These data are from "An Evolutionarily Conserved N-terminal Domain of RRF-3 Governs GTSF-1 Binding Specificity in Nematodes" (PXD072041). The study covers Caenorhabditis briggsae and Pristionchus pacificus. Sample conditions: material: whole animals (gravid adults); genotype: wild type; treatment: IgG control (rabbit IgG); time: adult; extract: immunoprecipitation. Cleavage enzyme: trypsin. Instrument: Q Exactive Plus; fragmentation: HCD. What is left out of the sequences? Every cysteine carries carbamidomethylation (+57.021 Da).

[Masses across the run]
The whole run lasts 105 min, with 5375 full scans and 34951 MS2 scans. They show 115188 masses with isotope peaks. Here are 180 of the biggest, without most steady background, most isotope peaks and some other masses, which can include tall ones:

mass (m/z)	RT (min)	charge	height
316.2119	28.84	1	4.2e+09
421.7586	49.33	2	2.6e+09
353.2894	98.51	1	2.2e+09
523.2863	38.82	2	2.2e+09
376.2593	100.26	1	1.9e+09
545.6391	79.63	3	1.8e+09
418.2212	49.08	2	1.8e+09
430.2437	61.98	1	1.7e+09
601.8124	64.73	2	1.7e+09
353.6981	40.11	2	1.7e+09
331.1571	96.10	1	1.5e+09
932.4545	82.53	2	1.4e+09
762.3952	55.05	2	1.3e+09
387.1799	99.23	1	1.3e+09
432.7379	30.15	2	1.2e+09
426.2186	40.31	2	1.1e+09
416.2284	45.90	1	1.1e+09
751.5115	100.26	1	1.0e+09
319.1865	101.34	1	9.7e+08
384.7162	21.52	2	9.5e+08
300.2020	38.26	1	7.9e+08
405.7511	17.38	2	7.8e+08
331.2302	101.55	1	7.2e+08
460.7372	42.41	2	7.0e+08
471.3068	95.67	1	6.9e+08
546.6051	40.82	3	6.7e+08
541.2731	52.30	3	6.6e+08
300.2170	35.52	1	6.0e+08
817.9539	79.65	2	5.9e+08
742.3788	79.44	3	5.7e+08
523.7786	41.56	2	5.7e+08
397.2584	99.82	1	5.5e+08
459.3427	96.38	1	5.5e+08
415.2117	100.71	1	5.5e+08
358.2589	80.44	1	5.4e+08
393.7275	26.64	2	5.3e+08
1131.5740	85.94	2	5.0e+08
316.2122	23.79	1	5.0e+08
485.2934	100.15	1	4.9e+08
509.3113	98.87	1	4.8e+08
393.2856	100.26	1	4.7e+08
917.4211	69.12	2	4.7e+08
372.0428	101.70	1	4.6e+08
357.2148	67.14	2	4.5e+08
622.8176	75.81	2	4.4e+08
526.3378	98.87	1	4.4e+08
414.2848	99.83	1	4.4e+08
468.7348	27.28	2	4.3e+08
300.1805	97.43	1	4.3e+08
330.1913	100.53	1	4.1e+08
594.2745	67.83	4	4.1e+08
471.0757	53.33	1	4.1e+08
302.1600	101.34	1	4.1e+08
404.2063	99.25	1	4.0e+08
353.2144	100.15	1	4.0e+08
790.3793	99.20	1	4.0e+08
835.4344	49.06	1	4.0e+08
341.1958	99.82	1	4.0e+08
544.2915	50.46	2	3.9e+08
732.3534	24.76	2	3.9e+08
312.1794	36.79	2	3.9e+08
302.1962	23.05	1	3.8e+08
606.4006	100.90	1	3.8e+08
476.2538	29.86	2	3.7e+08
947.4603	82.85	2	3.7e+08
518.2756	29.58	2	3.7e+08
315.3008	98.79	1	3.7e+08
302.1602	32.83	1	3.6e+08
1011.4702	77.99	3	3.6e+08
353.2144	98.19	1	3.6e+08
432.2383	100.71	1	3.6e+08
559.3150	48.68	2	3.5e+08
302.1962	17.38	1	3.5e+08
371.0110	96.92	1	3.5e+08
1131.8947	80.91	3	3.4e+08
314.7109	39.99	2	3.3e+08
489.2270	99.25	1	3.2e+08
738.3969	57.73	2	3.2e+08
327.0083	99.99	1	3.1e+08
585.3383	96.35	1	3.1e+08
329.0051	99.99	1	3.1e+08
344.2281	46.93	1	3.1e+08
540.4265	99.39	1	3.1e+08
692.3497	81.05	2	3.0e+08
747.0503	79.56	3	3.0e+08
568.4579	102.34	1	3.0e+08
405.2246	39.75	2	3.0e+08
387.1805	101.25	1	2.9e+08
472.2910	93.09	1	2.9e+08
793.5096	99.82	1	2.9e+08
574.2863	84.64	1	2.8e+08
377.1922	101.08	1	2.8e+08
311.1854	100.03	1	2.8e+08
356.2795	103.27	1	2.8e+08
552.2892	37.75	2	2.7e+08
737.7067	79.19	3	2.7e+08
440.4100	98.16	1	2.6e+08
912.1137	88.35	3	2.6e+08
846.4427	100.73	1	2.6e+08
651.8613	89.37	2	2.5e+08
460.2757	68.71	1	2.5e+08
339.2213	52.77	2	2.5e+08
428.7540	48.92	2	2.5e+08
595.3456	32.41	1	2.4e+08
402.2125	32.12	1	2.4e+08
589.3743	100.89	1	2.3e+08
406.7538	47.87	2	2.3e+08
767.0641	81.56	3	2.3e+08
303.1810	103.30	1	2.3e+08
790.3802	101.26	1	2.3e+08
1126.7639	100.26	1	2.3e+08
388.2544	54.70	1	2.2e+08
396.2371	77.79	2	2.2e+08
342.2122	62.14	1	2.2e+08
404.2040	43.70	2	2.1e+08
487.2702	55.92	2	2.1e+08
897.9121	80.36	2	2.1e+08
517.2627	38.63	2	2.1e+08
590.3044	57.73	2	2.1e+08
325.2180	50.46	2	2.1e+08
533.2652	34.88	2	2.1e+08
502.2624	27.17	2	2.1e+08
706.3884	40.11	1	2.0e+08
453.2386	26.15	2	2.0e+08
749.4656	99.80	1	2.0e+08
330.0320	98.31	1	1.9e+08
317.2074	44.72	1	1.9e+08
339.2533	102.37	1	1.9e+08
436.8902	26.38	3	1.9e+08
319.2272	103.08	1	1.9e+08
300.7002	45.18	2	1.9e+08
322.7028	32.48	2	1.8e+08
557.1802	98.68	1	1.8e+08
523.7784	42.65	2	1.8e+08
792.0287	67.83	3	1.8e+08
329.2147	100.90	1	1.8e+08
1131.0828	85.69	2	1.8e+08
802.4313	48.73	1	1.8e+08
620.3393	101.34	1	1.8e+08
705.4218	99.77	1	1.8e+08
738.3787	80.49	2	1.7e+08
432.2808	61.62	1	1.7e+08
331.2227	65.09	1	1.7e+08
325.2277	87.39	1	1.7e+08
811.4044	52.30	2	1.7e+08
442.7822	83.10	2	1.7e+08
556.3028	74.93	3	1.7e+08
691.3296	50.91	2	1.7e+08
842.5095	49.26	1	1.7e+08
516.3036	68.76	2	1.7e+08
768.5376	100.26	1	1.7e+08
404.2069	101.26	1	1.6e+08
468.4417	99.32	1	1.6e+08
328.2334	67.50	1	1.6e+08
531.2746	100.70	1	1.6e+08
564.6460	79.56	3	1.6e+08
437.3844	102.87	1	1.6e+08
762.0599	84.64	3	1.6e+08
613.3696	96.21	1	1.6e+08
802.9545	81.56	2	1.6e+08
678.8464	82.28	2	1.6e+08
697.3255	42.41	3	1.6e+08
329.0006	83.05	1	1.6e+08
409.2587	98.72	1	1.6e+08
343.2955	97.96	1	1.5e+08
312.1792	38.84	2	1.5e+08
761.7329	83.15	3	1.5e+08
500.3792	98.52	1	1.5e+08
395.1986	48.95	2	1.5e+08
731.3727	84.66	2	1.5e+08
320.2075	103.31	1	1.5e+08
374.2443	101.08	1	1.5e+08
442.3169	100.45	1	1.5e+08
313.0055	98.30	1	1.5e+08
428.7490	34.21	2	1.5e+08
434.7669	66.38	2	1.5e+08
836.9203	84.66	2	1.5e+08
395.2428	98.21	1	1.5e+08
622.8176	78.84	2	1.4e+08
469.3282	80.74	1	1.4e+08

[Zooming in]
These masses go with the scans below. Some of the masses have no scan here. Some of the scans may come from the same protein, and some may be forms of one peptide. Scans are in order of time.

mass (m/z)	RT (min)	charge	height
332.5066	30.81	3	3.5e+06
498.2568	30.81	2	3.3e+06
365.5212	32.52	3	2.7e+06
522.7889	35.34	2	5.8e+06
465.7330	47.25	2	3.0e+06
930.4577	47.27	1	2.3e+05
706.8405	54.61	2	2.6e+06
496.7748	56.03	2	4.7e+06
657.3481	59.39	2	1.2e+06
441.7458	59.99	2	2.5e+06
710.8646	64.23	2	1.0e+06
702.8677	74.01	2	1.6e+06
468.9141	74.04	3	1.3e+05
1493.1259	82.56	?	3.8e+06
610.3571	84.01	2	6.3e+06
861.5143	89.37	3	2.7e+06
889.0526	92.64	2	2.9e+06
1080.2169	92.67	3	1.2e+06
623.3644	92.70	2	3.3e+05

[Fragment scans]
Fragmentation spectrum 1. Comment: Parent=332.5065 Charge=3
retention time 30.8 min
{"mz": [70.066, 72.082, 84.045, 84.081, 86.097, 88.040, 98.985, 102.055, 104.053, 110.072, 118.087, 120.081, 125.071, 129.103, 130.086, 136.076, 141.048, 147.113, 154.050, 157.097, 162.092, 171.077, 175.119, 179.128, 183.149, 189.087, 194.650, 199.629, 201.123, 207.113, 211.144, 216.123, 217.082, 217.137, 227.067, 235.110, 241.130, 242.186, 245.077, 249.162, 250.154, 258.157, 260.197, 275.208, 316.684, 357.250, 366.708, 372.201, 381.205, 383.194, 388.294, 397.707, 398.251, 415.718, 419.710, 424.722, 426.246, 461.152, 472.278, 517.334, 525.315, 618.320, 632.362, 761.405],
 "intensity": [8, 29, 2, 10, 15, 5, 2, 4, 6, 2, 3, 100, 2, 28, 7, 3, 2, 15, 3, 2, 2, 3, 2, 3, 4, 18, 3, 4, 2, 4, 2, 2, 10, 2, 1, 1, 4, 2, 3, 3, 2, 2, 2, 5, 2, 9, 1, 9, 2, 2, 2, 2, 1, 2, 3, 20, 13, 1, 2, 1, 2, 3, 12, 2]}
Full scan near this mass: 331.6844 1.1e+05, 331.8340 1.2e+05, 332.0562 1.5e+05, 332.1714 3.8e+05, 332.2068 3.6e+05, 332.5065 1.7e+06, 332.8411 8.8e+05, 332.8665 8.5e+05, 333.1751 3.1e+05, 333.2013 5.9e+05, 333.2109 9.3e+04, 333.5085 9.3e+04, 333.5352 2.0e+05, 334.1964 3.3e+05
Peak annotations: {"y1 +K": 147.113, "y2 +K": 275.208, "y3 +I": 388.294, "y3++": 194.650, "y4 +E": 517.334, "y5 +D": 632.362, "y5++": 316.684, "y6 +E": 761.405, "y6++": 381.205, "y7++ +S": 424.722, "b2 +FS": 235.110, "y1-H2O": 129.103, "y1-NH3": 130.086, "y6-H2O++": 372.201, "y7-H2O++": 415.718, "a2": 207.113, "internal SE-CO": 189.087, "internal SE": 217.082, "internal ED-H2O": 227.067, "internal IK": 242.186, "internal ED": 245.077, "internal SEDE": 461.152, "immonium E-H2O": 84.045, "immonium K-NH3": 84.081, "immonium L/I": 86.097, "immonium D": 88.040, "immonium E": 102.055, "immonium F": 120.081}
Proposed peptide: FSEDEIKK
Chance of being right: 0.99
Likely co-fragmented peptide: TRPAVDPIK (3+), giving b2 258.157, y2 260.197, y3 357.250, b4 426.246, y4 472.278, b5 525.315

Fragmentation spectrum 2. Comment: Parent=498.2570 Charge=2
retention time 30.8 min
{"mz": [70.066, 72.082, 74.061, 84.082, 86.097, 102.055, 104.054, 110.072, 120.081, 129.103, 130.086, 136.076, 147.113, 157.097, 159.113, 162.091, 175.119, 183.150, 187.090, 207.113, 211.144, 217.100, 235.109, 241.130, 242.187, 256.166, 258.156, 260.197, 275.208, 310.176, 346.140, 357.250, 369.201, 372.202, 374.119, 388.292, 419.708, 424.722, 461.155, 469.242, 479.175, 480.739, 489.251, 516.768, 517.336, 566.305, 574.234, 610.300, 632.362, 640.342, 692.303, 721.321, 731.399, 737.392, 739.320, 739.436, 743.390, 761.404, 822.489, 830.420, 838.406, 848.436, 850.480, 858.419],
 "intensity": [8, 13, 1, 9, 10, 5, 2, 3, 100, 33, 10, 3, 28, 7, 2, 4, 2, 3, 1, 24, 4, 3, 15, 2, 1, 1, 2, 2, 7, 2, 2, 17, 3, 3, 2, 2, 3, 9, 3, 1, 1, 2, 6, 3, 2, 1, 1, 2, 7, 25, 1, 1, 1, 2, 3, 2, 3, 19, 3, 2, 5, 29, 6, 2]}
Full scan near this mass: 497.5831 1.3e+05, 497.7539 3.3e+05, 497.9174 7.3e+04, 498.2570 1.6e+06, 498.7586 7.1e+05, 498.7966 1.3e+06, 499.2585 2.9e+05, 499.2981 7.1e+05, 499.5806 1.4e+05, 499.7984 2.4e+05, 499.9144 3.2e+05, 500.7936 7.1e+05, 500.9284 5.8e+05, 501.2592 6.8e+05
The same neutral mass as scan 1, at another charge and at about the same time. Recurring here: that scan's b2, y1, y2, y3, y4, y5, y6 and y7++.
Peak annotations: {"y1 +K": 147.113, "y2 +K": 275.208, "y3 +I": 388.292, "y4 +E": 517.336, "y5 +D": 632.362, "y6 +E": 761.404, "y7 +S": 848.436, "y7++": 424.722, "b2 +FS": 235.109, "b4 +ED": 479.175, "y1-H2O": 129.103, "y1-NH3": 130.086, "y6-H2O": 743.390, "y6-H2O++": 372.202, "y7-H2O": 830.420, "b2-H2O": 217.100, "b3-H2O": 346.140, "a2": 207.113, "precursor-H2O++": 489.251, "internal IK": 242.187, "internal EDE": 374.119, "internal SEDE": 461.155, "immonium K-NH3": 84.082, "immonium L/I": 86.097, "immonium E": 102.055, "immonium F": 120.081}
Proposed peptide: FSEDEIKK
Chance of being right: 0.99

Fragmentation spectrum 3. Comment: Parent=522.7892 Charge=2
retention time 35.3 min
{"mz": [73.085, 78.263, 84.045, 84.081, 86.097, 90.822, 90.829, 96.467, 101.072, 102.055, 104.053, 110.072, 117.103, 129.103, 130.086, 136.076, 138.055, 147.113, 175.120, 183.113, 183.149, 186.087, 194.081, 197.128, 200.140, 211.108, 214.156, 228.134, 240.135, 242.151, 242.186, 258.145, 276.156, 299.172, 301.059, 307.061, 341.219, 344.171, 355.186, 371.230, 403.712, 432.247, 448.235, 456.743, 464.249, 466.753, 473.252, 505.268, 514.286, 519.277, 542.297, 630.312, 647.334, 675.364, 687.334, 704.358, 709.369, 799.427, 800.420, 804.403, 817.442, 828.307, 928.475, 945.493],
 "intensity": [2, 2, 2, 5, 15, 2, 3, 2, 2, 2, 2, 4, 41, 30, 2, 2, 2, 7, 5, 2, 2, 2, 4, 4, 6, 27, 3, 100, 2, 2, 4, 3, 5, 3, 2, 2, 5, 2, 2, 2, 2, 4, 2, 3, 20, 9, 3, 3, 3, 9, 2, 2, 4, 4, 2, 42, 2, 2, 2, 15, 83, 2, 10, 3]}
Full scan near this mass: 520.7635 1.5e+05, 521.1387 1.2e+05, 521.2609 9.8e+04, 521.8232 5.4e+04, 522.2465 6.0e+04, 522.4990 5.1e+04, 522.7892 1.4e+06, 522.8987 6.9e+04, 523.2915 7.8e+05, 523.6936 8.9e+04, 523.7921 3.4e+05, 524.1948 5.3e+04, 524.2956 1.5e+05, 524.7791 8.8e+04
Peak annotations: {"y1 +K": 147.113, "y2 +E": 276.156, "y4 +GV": 432.247, "y5 +S": 519.277, "y6 +Q": 647.334, "y7 +G": 704.358, "y8 +I": 817.442, "y9 +Q": 945.493, "y9++": 473.252, "b2 +VQ": 228.134, "b3 +I": 341.219, "y1-H2O": 129.103, "y1-NH3": 130.086, "y2-H2O": 258.145, "y6-NH3": 630.312, "y7-NH3": 687.334, "y7-NH3++": 344.171, "y8-H2O": 799.427, "y8-NH3": 800.420, "y9-NH3": 928.475, "y9-H2O++": 464.249, "b2-NH3": 211.108, "a2": 200.140, "internal GQ": 186.087, "internal QI-CO": 214.156, "internal QI": 242.151, "internal QIG": 299.172, "immonium E-H2O": 84.045, "immonium K-NH3": 84.081, "immonium L/I": 86.097, "immonium Q": 101.072, "immonium E": 102.055}
Proposed peptide: VQIGQSGVEK
Chance of being right: 0.99

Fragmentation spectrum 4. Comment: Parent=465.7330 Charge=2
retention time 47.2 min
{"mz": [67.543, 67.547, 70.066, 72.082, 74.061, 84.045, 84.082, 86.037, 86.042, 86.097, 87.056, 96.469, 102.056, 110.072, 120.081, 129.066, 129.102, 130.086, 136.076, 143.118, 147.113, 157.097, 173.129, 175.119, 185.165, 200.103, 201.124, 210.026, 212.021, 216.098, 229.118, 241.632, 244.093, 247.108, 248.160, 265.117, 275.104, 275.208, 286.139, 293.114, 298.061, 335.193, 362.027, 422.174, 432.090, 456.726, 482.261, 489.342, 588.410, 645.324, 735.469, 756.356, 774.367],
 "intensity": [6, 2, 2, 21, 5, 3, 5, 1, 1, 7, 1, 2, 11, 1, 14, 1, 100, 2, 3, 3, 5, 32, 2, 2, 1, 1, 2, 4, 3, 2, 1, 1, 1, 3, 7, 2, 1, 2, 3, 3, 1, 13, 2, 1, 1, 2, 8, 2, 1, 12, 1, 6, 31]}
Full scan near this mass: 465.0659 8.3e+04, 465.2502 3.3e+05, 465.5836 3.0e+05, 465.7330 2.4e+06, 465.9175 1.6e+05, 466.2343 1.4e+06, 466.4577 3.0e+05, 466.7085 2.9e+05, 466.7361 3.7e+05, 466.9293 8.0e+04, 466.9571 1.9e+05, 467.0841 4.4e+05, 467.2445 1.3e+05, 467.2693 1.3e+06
Peak annotations: {"y1 +K": 147.113, "y2 +T": 248.160, "y3 +S": 335.193, "y4 +F": 482.261, "y4++": 241.632, "y5 +Y": 645.324, "y6 +E": 774.367, "b2 +GV": 157.097, "b3 +E": 286.139, "y1-NH3": 130.086, "y6-H2O": 756.356, "a2": 129.102, "precursor-H2O++": 456.726, "internal VE-CO": 201.124, "internal VE": 229.118, "internal EY-CO": 265.117, "internal EY-H2O": 275.104, "internal EY": 293.114, "immonium V": 72.082, "immonium T": 74.061, "immonium E-H2O": 84.045, "immonium K-NH3": 84.082, "immonium E": 102.056, "immonium F": 120.081, "immonium Y": 136.076}
Proposed peptide: GVEYFSTK
Chance of being right: 0.99

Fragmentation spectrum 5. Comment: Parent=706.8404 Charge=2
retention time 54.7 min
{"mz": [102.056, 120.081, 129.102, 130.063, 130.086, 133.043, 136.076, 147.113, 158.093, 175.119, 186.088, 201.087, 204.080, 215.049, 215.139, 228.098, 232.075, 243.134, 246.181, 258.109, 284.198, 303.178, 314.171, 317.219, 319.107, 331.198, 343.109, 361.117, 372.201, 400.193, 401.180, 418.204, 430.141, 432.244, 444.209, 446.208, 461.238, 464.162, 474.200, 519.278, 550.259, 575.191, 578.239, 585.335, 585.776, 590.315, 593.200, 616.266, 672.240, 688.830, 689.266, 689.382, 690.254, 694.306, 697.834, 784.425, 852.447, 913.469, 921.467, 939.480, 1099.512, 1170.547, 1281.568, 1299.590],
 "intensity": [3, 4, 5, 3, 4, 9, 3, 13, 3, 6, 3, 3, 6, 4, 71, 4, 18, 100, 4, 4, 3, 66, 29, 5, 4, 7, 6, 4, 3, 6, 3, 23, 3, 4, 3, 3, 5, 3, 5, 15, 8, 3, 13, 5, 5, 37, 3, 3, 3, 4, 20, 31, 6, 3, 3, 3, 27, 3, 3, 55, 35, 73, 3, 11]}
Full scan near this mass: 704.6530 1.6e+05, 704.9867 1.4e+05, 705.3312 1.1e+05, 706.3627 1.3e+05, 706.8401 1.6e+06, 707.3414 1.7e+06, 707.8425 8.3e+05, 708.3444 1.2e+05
Peak annotations: {"y1 +K": 147.113, "y2 +V": 246.181, "y3 +A": 317.219, "y4 +D": 432.244, "y5 +S": 519.278, "y6 +A": 590.315, "y7 +V": 689.382, "y8 +Y": 852.447, "y9 +S": 939.480, "y10 +C": 1099.512, "y10++": 550.259, "y11 +A": 1170.547, "y11++": 585.776, "y12 +E": 1299.590, "b2 +IE": 243.134, "b3 +A": 314.171, "b4 +C": 474.200, "y1-H2O": 129.102, "y1-NH3": 130.086, "y9-H2O": 921.467, "y9-H2O++": 461.238, "y12-H2O": 1281.568, "a2": 215.139, "a4": 446.208, "precursor-H2O++": 697.834, "internal EA": 201.087, "internal AC-CO": 204.080, "internal AC": 232.075, "internal ACS": 319.107, "internal EAC-H2O": 343.109, "internal EAC": 361.117, "immonium E": 102.056, "immonium C(cam)": 133.043, "immonium Y": 136.076}
Proposed peptide: IEACSYVASDAVK
Chance of being right: 0.99

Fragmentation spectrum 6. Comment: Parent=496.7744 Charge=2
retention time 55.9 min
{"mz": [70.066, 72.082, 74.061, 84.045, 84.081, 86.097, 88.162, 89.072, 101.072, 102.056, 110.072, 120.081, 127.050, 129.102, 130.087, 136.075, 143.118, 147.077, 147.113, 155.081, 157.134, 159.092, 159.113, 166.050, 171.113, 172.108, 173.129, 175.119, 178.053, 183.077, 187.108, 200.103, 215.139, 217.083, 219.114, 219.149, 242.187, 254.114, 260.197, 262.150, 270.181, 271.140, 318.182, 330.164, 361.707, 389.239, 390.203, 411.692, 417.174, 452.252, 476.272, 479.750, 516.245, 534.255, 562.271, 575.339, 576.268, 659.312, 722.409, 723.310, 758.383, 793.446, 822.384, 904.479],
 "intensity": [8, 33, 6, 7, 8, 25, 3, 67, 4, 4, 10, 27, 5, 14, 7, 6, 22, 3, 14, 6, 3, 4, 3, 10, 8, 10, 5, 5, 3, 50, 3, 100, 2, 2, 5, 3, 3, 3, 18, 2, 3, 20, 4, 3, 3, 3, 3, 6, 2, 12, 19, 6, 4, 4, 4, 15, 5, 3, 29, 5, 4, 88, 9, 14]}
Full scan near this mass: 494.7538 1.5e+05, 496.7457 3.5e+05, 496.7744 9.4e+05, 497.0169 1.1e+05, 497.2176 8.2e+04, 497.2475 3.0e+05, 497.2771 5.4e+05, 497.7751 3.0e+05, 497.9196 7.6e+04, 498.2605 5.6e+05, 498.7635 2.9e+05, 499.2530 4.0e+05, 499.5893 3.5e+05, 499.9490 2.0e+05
Peak annotations: {"y1 +K": 147.113, "y2 +L": 260.197, "y3 +E": 389.239, "y4 +S": 476.272, "y5 +V": 575.339, "y6 +F": 722.409, "y6++": 361.707, "y7 +A": 793.446, "b2 +AQ": 200.103, "b3 +A": 271.140, "y1-H2O": 129.102, "y1-NH3": 130.087, "y2-H2O": 242.187, "y8-NH3": 904.479, "y8-H2O++": 452.252, "b2-NH3": 183.077, "b3-NH3": 254.114, "a2": 172.108, "internal VS-CO": 159.113, "internal VS": 187.108, "internal SE": 217.083, "internal AF": 219.114, "internal AFV": 318.182, "internal SEL": 330.164, "immonium V": 72.082, "immonium E-H2O": 84.045, "immonium K-NH3": 84.081, "immonium L/I": 86.097, "immonium Q": 101.072, "immonium E": 102.056, "immonium F": 120.081}
Proposed peptide: AQAFVSELK
Chance of being right: 0.99

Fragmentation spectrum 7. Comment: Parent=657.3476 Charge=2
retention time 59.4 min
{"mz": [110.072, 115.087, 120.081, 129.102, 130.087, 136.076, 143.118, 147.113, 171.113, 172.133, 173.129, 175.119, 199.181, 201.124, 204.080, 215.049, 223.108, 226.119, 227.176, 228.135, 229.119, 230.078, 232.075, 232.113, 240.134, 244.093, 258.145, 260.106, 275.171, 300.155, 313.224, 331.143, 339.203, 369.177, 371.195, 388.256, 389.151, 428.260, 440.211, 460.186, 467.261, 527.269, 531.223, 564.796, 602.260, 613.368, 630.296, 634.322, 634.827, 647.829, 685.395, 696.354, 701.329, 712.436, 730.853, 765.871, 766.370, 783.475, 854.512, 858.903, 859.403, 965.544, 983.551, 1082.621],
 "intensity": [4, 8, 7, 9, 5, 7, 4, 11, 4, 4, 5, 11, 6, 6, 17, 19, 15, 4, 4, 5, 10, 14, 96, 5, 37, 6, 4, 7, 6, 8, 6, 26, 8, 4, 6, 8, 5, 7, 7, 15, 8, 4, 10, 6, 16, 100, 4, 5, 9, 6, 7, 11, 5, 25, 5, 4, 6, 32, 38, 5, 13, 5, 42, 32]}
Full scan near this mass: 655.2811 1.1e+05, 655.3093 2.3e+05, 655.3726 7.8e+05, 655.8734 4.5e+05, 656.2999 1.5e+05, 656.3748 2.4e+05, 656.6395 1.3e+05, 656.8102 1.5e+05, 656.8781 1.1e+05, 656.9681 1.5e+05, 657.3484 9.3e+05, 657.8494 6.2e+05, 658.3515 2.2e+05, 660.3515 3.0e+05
Peak annotations: {"y1 +K": 147.113, "y2 +Q": 275.171, "y3 +L": 388.256, "y5 +PQ": 613.368, "y6 +V": 712.436, "y7 +A": 783.475, "y8 +A": 854.512, "y9 +E": 983.551, "y10 +V": 1082.621, "b2 +AC": 232.075, "b3 +V": 331.143, "b4 +E": 460.186, "b5 +A": 531.223, "b6 +A": 602.260, "b7 +V": 701.329, "y1-H2O": 129.102, "y1-NH3": 130.087, "y2-NH3": 258.145, "y9-H2O": 965.544, "a2": 204.080, "internal AV-CO": 143.118, "internal AV": 171.113, "internal VE-CO": 201.124, "internal PQ": 226.119, "internal VE": 229.119, "internal CV-CO": 232.113, "internal CV": 260.106, "internal VEA": 300.155, "internal PQL": 339.203, "internal VEAA": 371.195, "internal CVE": 389.151, "internal PQLQ": 467.261}
Proposed peptide: ACVEAAVPQLQK
Chance of being right: 0.99

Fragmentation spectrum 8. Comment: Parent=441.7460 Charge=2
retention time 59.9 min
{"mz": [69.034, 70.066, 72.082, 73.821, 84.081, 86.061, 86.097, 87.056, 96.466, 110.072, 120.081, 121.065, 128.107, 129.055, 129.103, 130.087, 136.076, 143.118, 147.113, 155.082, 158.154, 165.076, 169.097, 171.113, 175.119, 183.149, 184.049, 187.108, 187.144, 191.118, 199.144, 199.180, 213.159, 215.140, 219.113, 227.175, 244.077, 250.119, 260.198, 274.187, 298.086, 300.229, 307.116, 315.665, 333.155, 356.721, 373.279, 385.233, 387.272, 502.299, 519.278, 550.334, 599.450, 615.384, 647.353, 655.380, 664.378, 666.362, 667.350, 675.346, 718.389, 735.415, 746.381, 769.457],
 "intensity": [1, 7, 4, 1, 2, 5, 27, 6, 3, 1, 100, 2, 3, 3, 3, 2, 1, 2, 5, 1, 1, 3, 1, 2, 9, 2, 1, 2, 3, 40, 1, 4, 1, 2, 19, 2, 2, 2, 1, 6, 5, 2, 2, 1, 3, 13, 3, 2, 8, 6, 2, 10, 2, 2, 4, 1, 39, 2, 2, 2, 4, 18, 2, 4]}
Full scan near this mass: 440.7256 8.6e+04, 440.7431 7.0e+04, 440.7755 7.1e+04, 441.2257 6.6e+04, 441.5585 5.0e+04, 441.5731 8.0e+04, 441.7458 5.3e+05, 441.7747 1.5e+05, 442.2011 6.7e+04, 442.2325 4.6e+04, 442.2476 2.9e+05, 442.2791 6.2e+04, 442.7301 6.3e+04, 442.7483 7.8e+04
Peak annotations: {"y1 +R": 175.119, "y2 +V": 274.187, "y3 +L": 387.272, "y4 +Y": 550.334, "y5 +N": 664.378, "y6 +A": 735.415, "b2 +FA": 219.113, "b3 +N": 333.155, "y5-NH3": 647.353, "y6-NH3": 718.389, "a2": 191.118, "internal LV": 213.159, "immonium V": 72.082, "immonium L/I": 86.097, "immonium N": 87.056, "immonium F": 120.081, "immonium Y": 136.076}
Proposed peptide: FANYLVR
Chance of being right: 0.99

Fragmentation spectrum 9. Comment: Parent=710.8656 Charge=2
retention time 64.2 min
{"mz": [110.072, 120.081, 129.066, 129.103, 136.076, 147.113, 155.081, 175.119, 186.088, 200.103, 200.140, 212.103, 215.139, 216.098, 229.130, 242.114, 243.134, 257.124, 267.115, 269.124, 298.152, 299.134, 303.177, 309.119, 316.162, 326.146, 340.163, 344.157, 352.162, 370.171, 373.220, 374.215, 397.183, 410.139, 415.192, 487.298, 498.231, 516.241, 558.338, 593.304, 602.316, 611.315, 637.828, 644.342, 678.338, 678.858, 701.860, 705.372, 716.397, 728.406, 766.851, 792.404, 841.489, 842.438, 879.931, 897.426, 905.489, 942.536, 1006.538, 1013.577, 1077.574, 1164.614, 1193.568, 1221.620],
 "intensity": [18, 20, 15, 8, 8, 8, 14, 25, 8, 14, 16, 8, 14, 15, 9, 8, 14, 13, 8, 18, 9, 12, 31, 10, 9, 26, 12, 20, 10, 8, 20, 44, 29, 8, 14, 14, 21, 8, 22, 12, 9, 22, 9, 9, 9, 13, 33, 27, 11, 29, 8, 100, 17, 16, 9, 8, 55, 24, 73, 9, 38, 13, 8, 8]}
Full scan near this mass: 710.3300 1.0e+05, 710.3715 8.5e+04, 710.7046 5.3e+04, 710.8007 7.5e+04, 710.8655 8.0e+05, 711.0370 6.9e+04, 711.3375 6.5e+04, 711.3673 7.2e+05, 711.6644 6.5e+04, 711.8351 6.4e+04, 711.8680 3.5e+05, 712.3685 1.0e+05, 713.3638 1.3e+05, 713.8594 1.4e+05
Peak annotations: {"y1 +R": 175.119, "y3 +GA": 303.177, "y4 +A": 374.215, "y5 +L": 487.298, "y6 +A": 558.338, "y7 +M[Oxidation]": 705.372, "y8 +S": 792.404, "y9 +L": 905.489, "y10 +T": 1006.538, "y11 +A": 1077.574, "y12 +S": 1164.614, "y13 +G": 1221.620, "y13++": 611.315, "b2 +AG": 129.066, "b3 +A": 200.103, "b4 +G": 257.124, "b5 +S": 344.157, "b6 +A": 415.192, "b7 +T": 516.241, "y2-NH3": 229.130, "y8-CH4SO": 728.406, "y9-CH4SO": 841.489, "y10-CH4SO": 942.536, "y11-CH4SO": 1013.577, "y13-H2O++": 602.316, "y14-H2O++": 637.828, "b5-H2O": 326.146, "b6-H2O": 397.183, "b7-H2O": 498.231, "a5": 316.162, "precursor-H2O++": 701.860, "internal GAG": 186.088, "internal TL": 215.139, "internal AGS": 216.098}
Proposed peptide: AGAGSATLSM[Oxidation]ALAGAR
Chance of being right: 0.99

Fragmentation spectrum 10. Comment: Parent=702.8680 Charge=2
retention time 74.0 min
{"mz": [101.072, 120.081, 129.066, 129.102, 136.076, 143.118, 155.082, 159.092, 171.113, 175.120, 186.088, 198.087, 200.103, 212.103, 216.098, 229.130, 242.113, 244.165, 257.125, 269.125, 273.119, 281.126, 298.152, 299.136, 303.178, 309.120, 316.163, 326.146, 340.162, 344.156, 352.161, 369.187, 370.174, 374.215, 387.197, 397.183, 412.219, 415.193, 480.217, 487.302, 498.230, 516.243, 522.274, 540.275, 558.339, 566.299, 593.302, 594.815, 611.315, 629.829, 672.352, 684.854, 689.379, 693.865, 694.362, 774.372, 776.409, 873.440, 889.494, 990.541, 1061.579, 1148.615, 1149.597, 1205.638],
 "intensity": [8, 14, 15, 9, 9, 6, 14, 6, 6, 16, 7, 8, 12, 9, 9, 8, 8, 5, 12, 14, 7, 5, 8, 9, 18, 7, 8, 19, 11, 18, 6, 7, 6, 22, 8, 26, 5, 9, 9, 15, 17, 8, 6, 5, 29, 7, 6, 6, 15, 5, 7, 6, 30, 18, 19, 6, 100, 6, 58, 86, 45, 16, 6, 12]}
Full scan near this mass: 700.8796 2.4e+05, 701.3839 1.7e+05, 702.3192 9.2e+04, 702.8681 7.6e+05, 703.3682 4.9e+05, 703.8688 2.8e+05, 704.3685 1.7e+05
Against scan 9, the neutral mass is about 16.00 Da lighter. The peaks in common include scan 9's b5, b6, b7, y1, y3, y4, y5 and y6. Shifted by that mass: that scan's y7 to 689.379, y8 to 776.409, y9 to 889.494, y10 to 990.541, y11 to 1061.579.
Peak annotations: {"y1 +R": 175.120, "y3 +GA": 303.178, "y4 +A": 374.215, "y5 +L": 487.302, "y6 +A": 558.339, "y7 +M": 689.379, "y8 +S": 776.409, "y9 +L": 889.494, "y10 +T": 990.541, "y11 +A": 1061.579, "y12 +S": 1148.615, "y13 +G": 1205.638, "b2 +AG": 129.066, "b3 +A": 200.103, "b4 +G": 257.125, "b5 +S": 344.156, "b6 +A": 415.193, "b7 +T": 516.243, "y2-NH3": 229.130, "y7-NH3": 672.352, "y12-NH3++": 566.299, "y14-H2O++": 629.829, "b5-H2O": 326.146, "b6-H2O": 397.183, "b7-H2O": 498.230, "b8-H2O": 611.315, "a2": 101.072, "a5": 316.163, "a6": 387.197, "precursor-H2O++": 693.865, "internal GAG": 186.088, "internal AGS-H2O": 198.087, "internal AGS": 216.098, "internal GAGS": 273.119, "precursor-H2O++ isotope": 694.362}
Proposed peptide: AGAGSATLSMALAGAR
Chance of being right: 0.99

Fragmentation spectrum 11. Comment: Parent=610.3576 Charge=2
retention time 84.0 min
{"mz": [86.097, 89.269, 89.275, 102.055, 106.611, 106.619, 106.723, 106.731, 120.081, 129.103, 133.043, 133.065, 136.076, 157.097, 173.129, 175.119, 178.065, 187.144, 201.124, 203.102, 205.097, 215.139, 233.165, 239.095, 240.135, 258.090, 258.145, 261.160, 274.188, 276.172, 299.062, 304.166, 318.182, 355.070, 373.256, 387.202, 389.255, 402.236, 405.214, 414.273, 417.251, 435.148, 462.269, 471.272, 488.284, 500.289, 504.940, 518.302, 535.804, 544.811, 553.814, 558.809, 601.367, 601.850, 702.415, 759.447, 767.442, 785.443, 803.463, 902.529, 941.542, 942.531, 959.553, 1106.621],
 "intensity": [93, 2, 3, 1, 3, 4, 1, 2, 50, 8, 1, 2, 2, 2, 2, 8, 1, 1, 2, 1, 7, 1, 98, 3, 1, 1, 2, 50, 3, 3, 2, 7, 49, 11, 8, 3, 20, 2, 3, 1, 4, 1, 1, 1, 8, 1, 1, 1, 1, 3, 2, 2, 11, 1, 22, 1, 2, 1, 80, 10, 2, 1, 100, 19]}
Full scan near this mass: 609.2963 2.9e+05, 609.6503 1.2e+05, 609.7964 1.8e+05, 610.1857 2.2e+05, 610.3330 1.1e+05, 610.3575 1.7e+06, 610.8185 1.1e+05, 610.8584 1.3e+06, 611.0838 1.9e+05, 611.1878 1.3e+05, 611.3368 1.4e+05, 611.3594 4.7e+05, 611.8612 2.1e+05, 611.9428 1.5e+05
Peak annotations: {"y1 +R": 175.119, "y2 +V": 274.188, "y3 +V": 373.256, "y4 +D": 488.284, "y5 +L": 601.367, "y6 +T": 702.415, "y7 +T": 803.463, "y7++": 402.236, "y8 +V": 902.529, "y9 +G": 959.553, "y10 +F": 1106.621, "y10++": 553.814, "b2 +IF": 261.160, "b3 +G": 318.182, "b4 +V": 417.251, "b5 +T": 518.302, "y9-H2O": 941.542, "y9-NH3": 942.531, "y9-H2O++": 471.272, "y10-H2O++": 544.811, "b5-H2O": 500.289, "a2": 233.165, "a4": 389.255, "internal GV-CO": 129.103, "internal GV": 157.097, "internal VT-CO": 173.129, "internal TL-CO": 187.144, "internal VT": 201.124, "internal TT": 203.102, "internal FG": 205.097, "internal TL": 215.139, "internal GVT-H2O": 240.135, "internal GVT": 258.145, "internal FGV": 304.166, "internal FGVT": 405.214, "immonium L/I": 86.097, "immonium F": 120.081}
Proposed peptide: IFGVTTLDVVR
Chance of being right: 0.99

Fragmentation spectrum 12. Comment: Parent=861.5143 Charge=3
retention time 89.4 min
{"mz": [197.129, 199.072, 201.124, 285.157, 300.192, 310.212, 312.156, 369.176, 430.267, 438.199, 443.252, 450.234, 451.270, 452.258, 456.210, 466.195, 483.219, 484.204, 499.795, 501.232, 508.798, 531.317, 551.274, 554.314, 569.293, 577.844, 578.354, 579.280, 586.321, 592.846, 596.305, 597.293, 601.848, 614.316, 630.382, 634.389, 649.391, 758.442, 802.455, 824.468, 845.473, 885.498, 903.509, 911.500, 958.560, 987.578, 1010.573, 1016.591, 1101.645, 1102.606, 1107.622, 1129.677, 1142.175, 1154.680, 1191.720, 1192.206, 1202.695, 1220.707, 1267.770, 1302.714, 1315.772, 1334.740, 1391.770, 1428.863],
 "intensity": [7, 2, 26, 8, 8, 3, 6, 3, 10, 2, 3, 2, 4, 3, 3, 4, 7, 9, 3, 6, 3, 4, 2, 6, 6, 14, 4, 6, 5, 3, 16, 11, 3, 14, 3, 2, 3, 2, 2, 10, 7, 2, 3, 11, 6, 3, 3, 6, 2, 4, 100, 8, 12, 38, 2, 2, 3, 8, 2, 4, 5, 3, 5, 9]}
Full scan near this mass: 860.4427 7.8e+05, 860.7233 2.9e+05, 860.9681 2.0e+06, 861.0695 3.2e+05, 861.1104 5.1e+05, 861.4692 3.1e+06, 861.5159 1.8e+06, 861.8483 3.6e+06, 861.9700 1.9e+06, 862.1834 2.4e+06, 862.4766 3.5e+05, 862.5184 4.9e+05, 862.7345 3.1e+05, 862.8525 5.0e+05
Peak annotations: {"y4": 430.267, "y5 +T": 531.317, "y6 +V": 630.382, "y7 +Q": 758.442, "y8 +S": 845.473, "y9 +L": 958.560, "y11 +PV": 1154.680, "y11++": 577.844, "y12 +I": 1267.770, "y12++": 634.389, "y20++": 987.578, "y23++ +PVI": 1142.175, "y24++ +V": 1191.720, "b2 +TV": 201.124, "b3 +V": 300.192, "b12": 1101.645, "b13 +T": 1202.695, "b13++": 601.848, "b14 +I": 1315.772, "b15 +I": 1428.863, "b13-H2O++": 592.846, "b14-H2O++": 649.391, "internal PVI": 310.212}
Proposed peptide: TVVPVIGGHAGITIIPVLSQVTPSVK
Chance of being right: 0.99
Likely co-fragmented peptide: ESLGNLPVSPLYYIR (2+), giving y3 451.270, b5 501.232, b6 614.316, y6 824.468, y7 911.500, y8 1010.573, y9 1107.622, y10 1220.707, y12 1391.770

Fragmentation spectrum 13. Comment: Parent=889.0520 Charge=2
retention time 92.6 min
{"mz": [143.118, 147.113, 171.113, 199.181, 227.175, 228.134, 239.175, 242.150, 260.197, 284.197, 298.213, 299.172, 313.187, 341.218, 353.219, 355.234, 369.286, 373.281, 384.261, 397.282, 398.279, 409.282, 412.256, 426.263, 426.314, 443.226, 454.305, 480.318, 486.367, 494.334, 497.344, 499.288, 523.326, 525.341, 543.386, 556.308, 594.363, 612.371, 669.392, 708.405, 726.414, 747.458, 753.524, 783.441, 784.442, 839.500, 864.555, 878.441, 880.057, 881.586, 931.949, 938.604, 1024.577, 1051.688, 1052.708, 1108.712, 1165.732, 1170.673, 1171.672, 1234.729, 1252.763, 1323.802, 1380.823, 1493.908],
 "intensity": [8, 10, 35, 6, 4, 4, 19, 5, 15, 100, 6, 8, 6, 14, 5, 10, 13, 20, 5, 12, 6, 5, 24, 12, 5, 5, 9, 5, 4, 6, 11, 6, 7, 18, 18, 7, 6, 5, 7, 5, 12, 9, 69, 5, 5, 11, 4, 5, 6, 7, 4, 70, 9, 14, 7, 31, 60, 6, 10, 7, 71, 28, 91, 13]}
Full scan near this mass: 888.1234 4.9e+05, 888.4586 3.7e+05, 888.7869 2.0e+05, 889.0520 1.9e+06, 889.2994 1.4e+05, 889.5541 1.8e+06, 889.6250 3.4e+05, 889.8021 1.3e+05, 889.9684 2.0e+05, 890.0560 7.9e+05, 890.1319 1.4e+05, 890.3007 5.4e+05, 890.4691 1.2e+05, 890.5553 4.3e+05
Peak annotations: {"y1 +K": 147.113, "y2 +L": 260.197, "y3 +L": 373.281, "y4 +L": 486.367, "y5 +G": 543.386, "y7 +PL": 753.524, "y8 +Q": 881.586, "y9 +G": 938.604, "y10 +I": 1051.688, "y11 +G": 1108.712, "y12 +G": 1165.732, "y13 +S": 1252.763, "y14 +A": 1323.802, "y15 +G": 1380.823, "y16 +L": 1493.908, "y16++": 747.458, "b2 +VA": 171.113, "b3 +L": 284.197, "b4 +L": 397.282, "b5 +G": 454.305, "b6 +A": 525.341, "b7 +S": 612.371, "b8 +G": 669.392, "b9 +G": 726.414, "b10 +I": 839.500, "b12 +GQ": 1024.577, "y8-NH3": 864.555, "b7-H2O": 594.363, "b9-H2O": 708.405, "a2": 143.118, "a4": 369.286, "a6": 497.344, "internal LL-CO": 199.181, "internal LL": 227.175, "internal GGI": 228.134, "internal LGA": 242.150, "internal ALL": 298.213, "internal IGQ": 299.172, "internal ALLG": 355.234, "internal PLGLL": 494.334}
Proposed peptide: VALLGASGGIGQPLGLLLK
Chance of being right: 0.99

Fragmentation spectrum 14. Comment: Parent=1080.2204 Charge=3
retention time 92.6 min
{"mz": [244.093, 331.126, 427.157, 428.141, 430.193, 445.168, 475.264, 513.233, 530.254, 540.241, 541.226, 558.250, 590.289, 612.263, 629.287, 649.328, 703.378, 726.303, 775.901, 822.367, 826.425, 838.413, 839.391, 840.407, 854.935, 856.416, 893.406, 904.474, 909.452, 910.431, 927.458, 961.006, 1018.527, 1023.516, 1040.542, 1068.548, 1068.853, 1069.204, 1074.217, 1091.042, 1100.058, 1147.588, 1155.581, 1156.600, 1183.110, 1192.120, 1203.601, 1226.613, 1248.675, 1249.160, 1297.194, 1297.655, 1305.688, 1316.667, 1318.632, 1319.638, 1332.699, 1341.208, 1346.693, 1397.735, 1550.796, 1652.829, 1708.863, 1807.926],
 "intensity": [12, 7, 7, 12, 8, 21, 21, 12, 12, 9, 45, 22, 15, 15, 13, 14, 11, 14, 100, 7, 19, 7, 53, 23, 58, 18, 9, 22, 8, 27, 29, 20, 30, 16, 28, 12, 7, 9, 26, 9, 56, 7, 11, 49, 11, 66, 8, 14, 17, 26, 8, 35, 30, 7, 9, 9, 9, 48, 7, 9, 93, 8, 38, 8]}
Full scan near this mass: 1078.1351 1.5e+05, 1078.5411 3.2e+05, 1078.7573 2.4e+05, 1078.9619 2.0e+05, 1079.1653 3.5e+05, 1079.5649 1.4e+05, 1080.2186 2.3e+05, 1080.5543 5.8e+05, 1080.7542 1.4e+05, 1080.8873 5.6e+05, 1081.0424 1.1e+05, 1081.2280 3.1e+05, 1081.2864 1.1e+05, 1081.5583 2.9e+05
Peak annotations: {"y4": 475.264, "y5 +D": 590.289, "y6 +I": 703.378, "y10": 1155.581, "y11 +A": 1226.613, "y12 +A": 1297.655, "y12++": 649.328, "y15 +PGV": 1550.796, "y15++": 775.901, "y16++ +T": 826.425, "y17 +G": 1708.863, "y17++": 854.935, "y18 +V": 1807.926, "y18++": 904.474, "y19++ +L": 961.006, "y20++ +D": 1018.527, "y21++ +Y": 1100.058, "y22++ +L": 1156.600, "y23++ +A": 1192.120, "y24++ +L": 1248.675, "y25++ +N": 1305.688, "y26++ +A": 1341.208, "y27++ +I": 1397.735, "b2 +QD": 244.093, "b3 +S": 331.126, "b4 +N": 445.168, "b5 +I": 558.250, "b6 +A": 629.287, "b8 +NL": 856.416, "b9 +A": 927.458, "b10 +L": 1040.542, "b11 +Y": 1203.601, "b12 +D": 1318.632, "y21-H2O++": 1091.042, "y22-H2O++": 1147.588, "y23-H2O++": 1183.110, "y26-NH3++": 1332.699, "b4-H2O": 427.157, "b4-NH3": 428.141, "b5-H2O": 540.241, "b5-NH3": 541.226, "b6-NH3": 612.263, "b7-NH3": 726.303, "b8-H2O": 838.413, "b8-NH3": 839.391, "b9-H2O": 909.452, "b9-NH3": 910.431, "b10-NH3": 1023.516, "b26-NH3++": 1316.667, "a5": 530.254, "precursor-H2O+++": 1074.217, "internal DSNI": 430.193, "b12 isotope": 1319.638}
Proposed peptide: QDSNIANLALYDLVGTPGVAADLSHIDSNVR
Chance of being right: 0.98

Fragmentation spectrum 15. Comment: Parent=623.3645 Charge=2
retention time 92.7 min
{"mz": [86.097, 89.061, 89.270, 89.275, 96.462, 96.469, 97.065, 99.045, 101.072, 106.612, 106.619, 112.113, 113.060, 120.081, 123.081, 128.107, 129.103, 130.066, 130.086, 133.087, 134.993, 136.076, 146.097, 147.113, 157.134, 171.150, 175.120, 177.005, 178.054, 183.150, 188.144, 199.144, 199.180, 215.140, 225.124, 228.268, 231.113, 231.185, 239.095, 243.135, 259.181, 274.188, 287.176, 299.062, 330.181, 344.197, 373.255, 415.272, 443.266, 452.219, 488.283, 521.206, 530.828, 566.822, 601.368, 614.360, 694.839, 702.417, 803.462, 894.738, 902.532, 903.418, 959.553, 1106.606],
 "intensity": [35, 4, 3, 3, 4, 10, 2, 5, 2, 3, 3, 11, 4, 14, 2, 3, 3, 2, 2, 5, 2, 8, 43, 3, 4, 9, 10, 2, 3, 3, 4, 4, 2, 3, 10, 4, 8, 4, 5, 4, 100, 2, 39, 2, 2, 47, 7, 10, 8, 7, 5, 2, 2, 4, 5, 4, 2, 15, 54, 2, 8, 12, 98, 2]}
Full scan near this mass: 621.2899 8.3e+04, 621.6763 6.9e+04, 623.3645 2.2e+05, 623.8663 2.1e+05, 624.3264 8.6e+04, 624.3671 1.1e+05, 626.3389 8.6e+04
Compared with scan 11, the neutral mass is about 26.01 Da heavier. The peaks in common include that scan's y2, y3, y4, y5, y6, y7, y8 and y9. Shifted by that mass: that scan's b2 to 287.176, b3 to 344.197, b4 to 443.266.
Peak annotations: {"y1 +R": 175.120, "y2 +V": 274.188, "y3 +V": 373.255, "y4 +D": 488.283, "y5 +L": 601.368, "y6 +T": 702.417, "y7 +T": 803.462, "y8 +V": 902.532, "y9 +G": 959.553, "b2 +[Delta:H(2)C(2)]-IF": 287.176, "b3 +G": 344.197, "b4 +V": 443.266, "a1": 112.113, "a2": 259.181, "a4": 415.272, "precursor-H2O++": 614.360, "internal VV-CO": 171.150, "internal VV": 199.144, "internal TL": 215.140, "immonium L/I": 86.097, "immonium F": 120.081}
Proposed peptide: [Delta:H(2)C(2)]-IFGVTTLDVVR
Chance of being right: 0.80
Other contenders: something else 0.20

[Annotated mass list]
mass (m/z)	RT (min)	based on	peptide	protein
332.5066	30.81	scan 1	FSEDEIKK	Phosphorylase b kinase regulatory subunit (A0A2A6D386)
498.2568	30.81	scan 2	FSEDEIKK	Phosphorylase b kinase regulatory subunit (A0A2A6D386)
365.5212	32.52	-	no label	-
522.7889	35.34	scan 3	VQIGQSGVEK	Phosphorylase b kinase regulatory subunit (A0A2A6D386)
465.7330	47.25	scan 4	GVEYFSTK	Phosphorylase b kinase regulatory subunit (A0A2A6D386)
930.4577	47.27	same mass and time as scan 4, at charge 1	GVEYFSTK	Phosphorylase b kinase regulatory subunit (A0A2A6D386)
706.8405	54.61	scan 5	IEACSYVASDAVK	Phosphorylase b kinase regulatory subunit (A0A2A6D386)
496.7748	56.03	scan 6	AQAFVSELK	Phosphorylase b kinase regulatory subunit (A0A2A6D386)
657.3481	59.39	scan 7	ACVEAAVPQLQK	Phosphorylase b kinase regulatory subunit (A0A2A6D386)
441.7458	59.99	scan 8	FANYLVR	Phosphorylase b kinase regulatory subunit (A0A2A6D386)
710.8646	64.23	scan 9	AGAGSATLSM[Oxidation]ALAGAR	Phosphorylase b kinase regulatory subunit (A0A2A6D386)
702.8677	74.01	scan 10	AGAGSATLSMALAGAR	Phosphorylase b kinase regulatory subunit (A0A2A6D386)
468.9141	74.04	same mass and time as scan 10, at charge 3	AGAGSATLSMALAGAR	Phosphorylase b kinase regulatory subunit (A0A2A6D386)
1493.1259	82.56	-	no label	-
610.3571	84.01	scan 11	IFGVTTLDVVR	Phosphorylase b kinase regulatory subunit (A0A2A6D386)
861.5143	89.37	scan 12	TVVPVIGGHAGITIIPVLSQVTPSVK	Phosphorylase b kinase regulatory subunit (A0A2A6D386)
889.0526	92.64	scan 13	VALLGASGGIGQPLGLLLK	Phosphorylase b kinase regulatory subunit (A0A2A6D386)
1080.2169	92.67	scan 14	QDSNIANLALYDLVGTPGVAADLSHIDSNVR	Phosphorylase b kinase regulatory subunit (A0A2A6D386)
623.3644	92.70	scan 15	[Delta:H(2)C(2)]-IFGVTTLDVVR (uncertain)	Phosphorylase b kinase regulatory subunit (A0A2A6D386), if the peptide is right

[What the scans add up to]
- Scans 1, 2, 3, 4, 5, 6, 7, 8, 9, 10, 11, 12, 13 and 14: 12 peptides of Phosphorylase b kinase regulatory subunit (WBGene00109427, A0A2A6D386, Pristionchus pacificus). These scans cover residues 1796-1845, 1935-1954, 1961-1994, 2011-2033, 2040-2070 and 2083-2094 of its 2105 residues. Scan 15 may belong here too.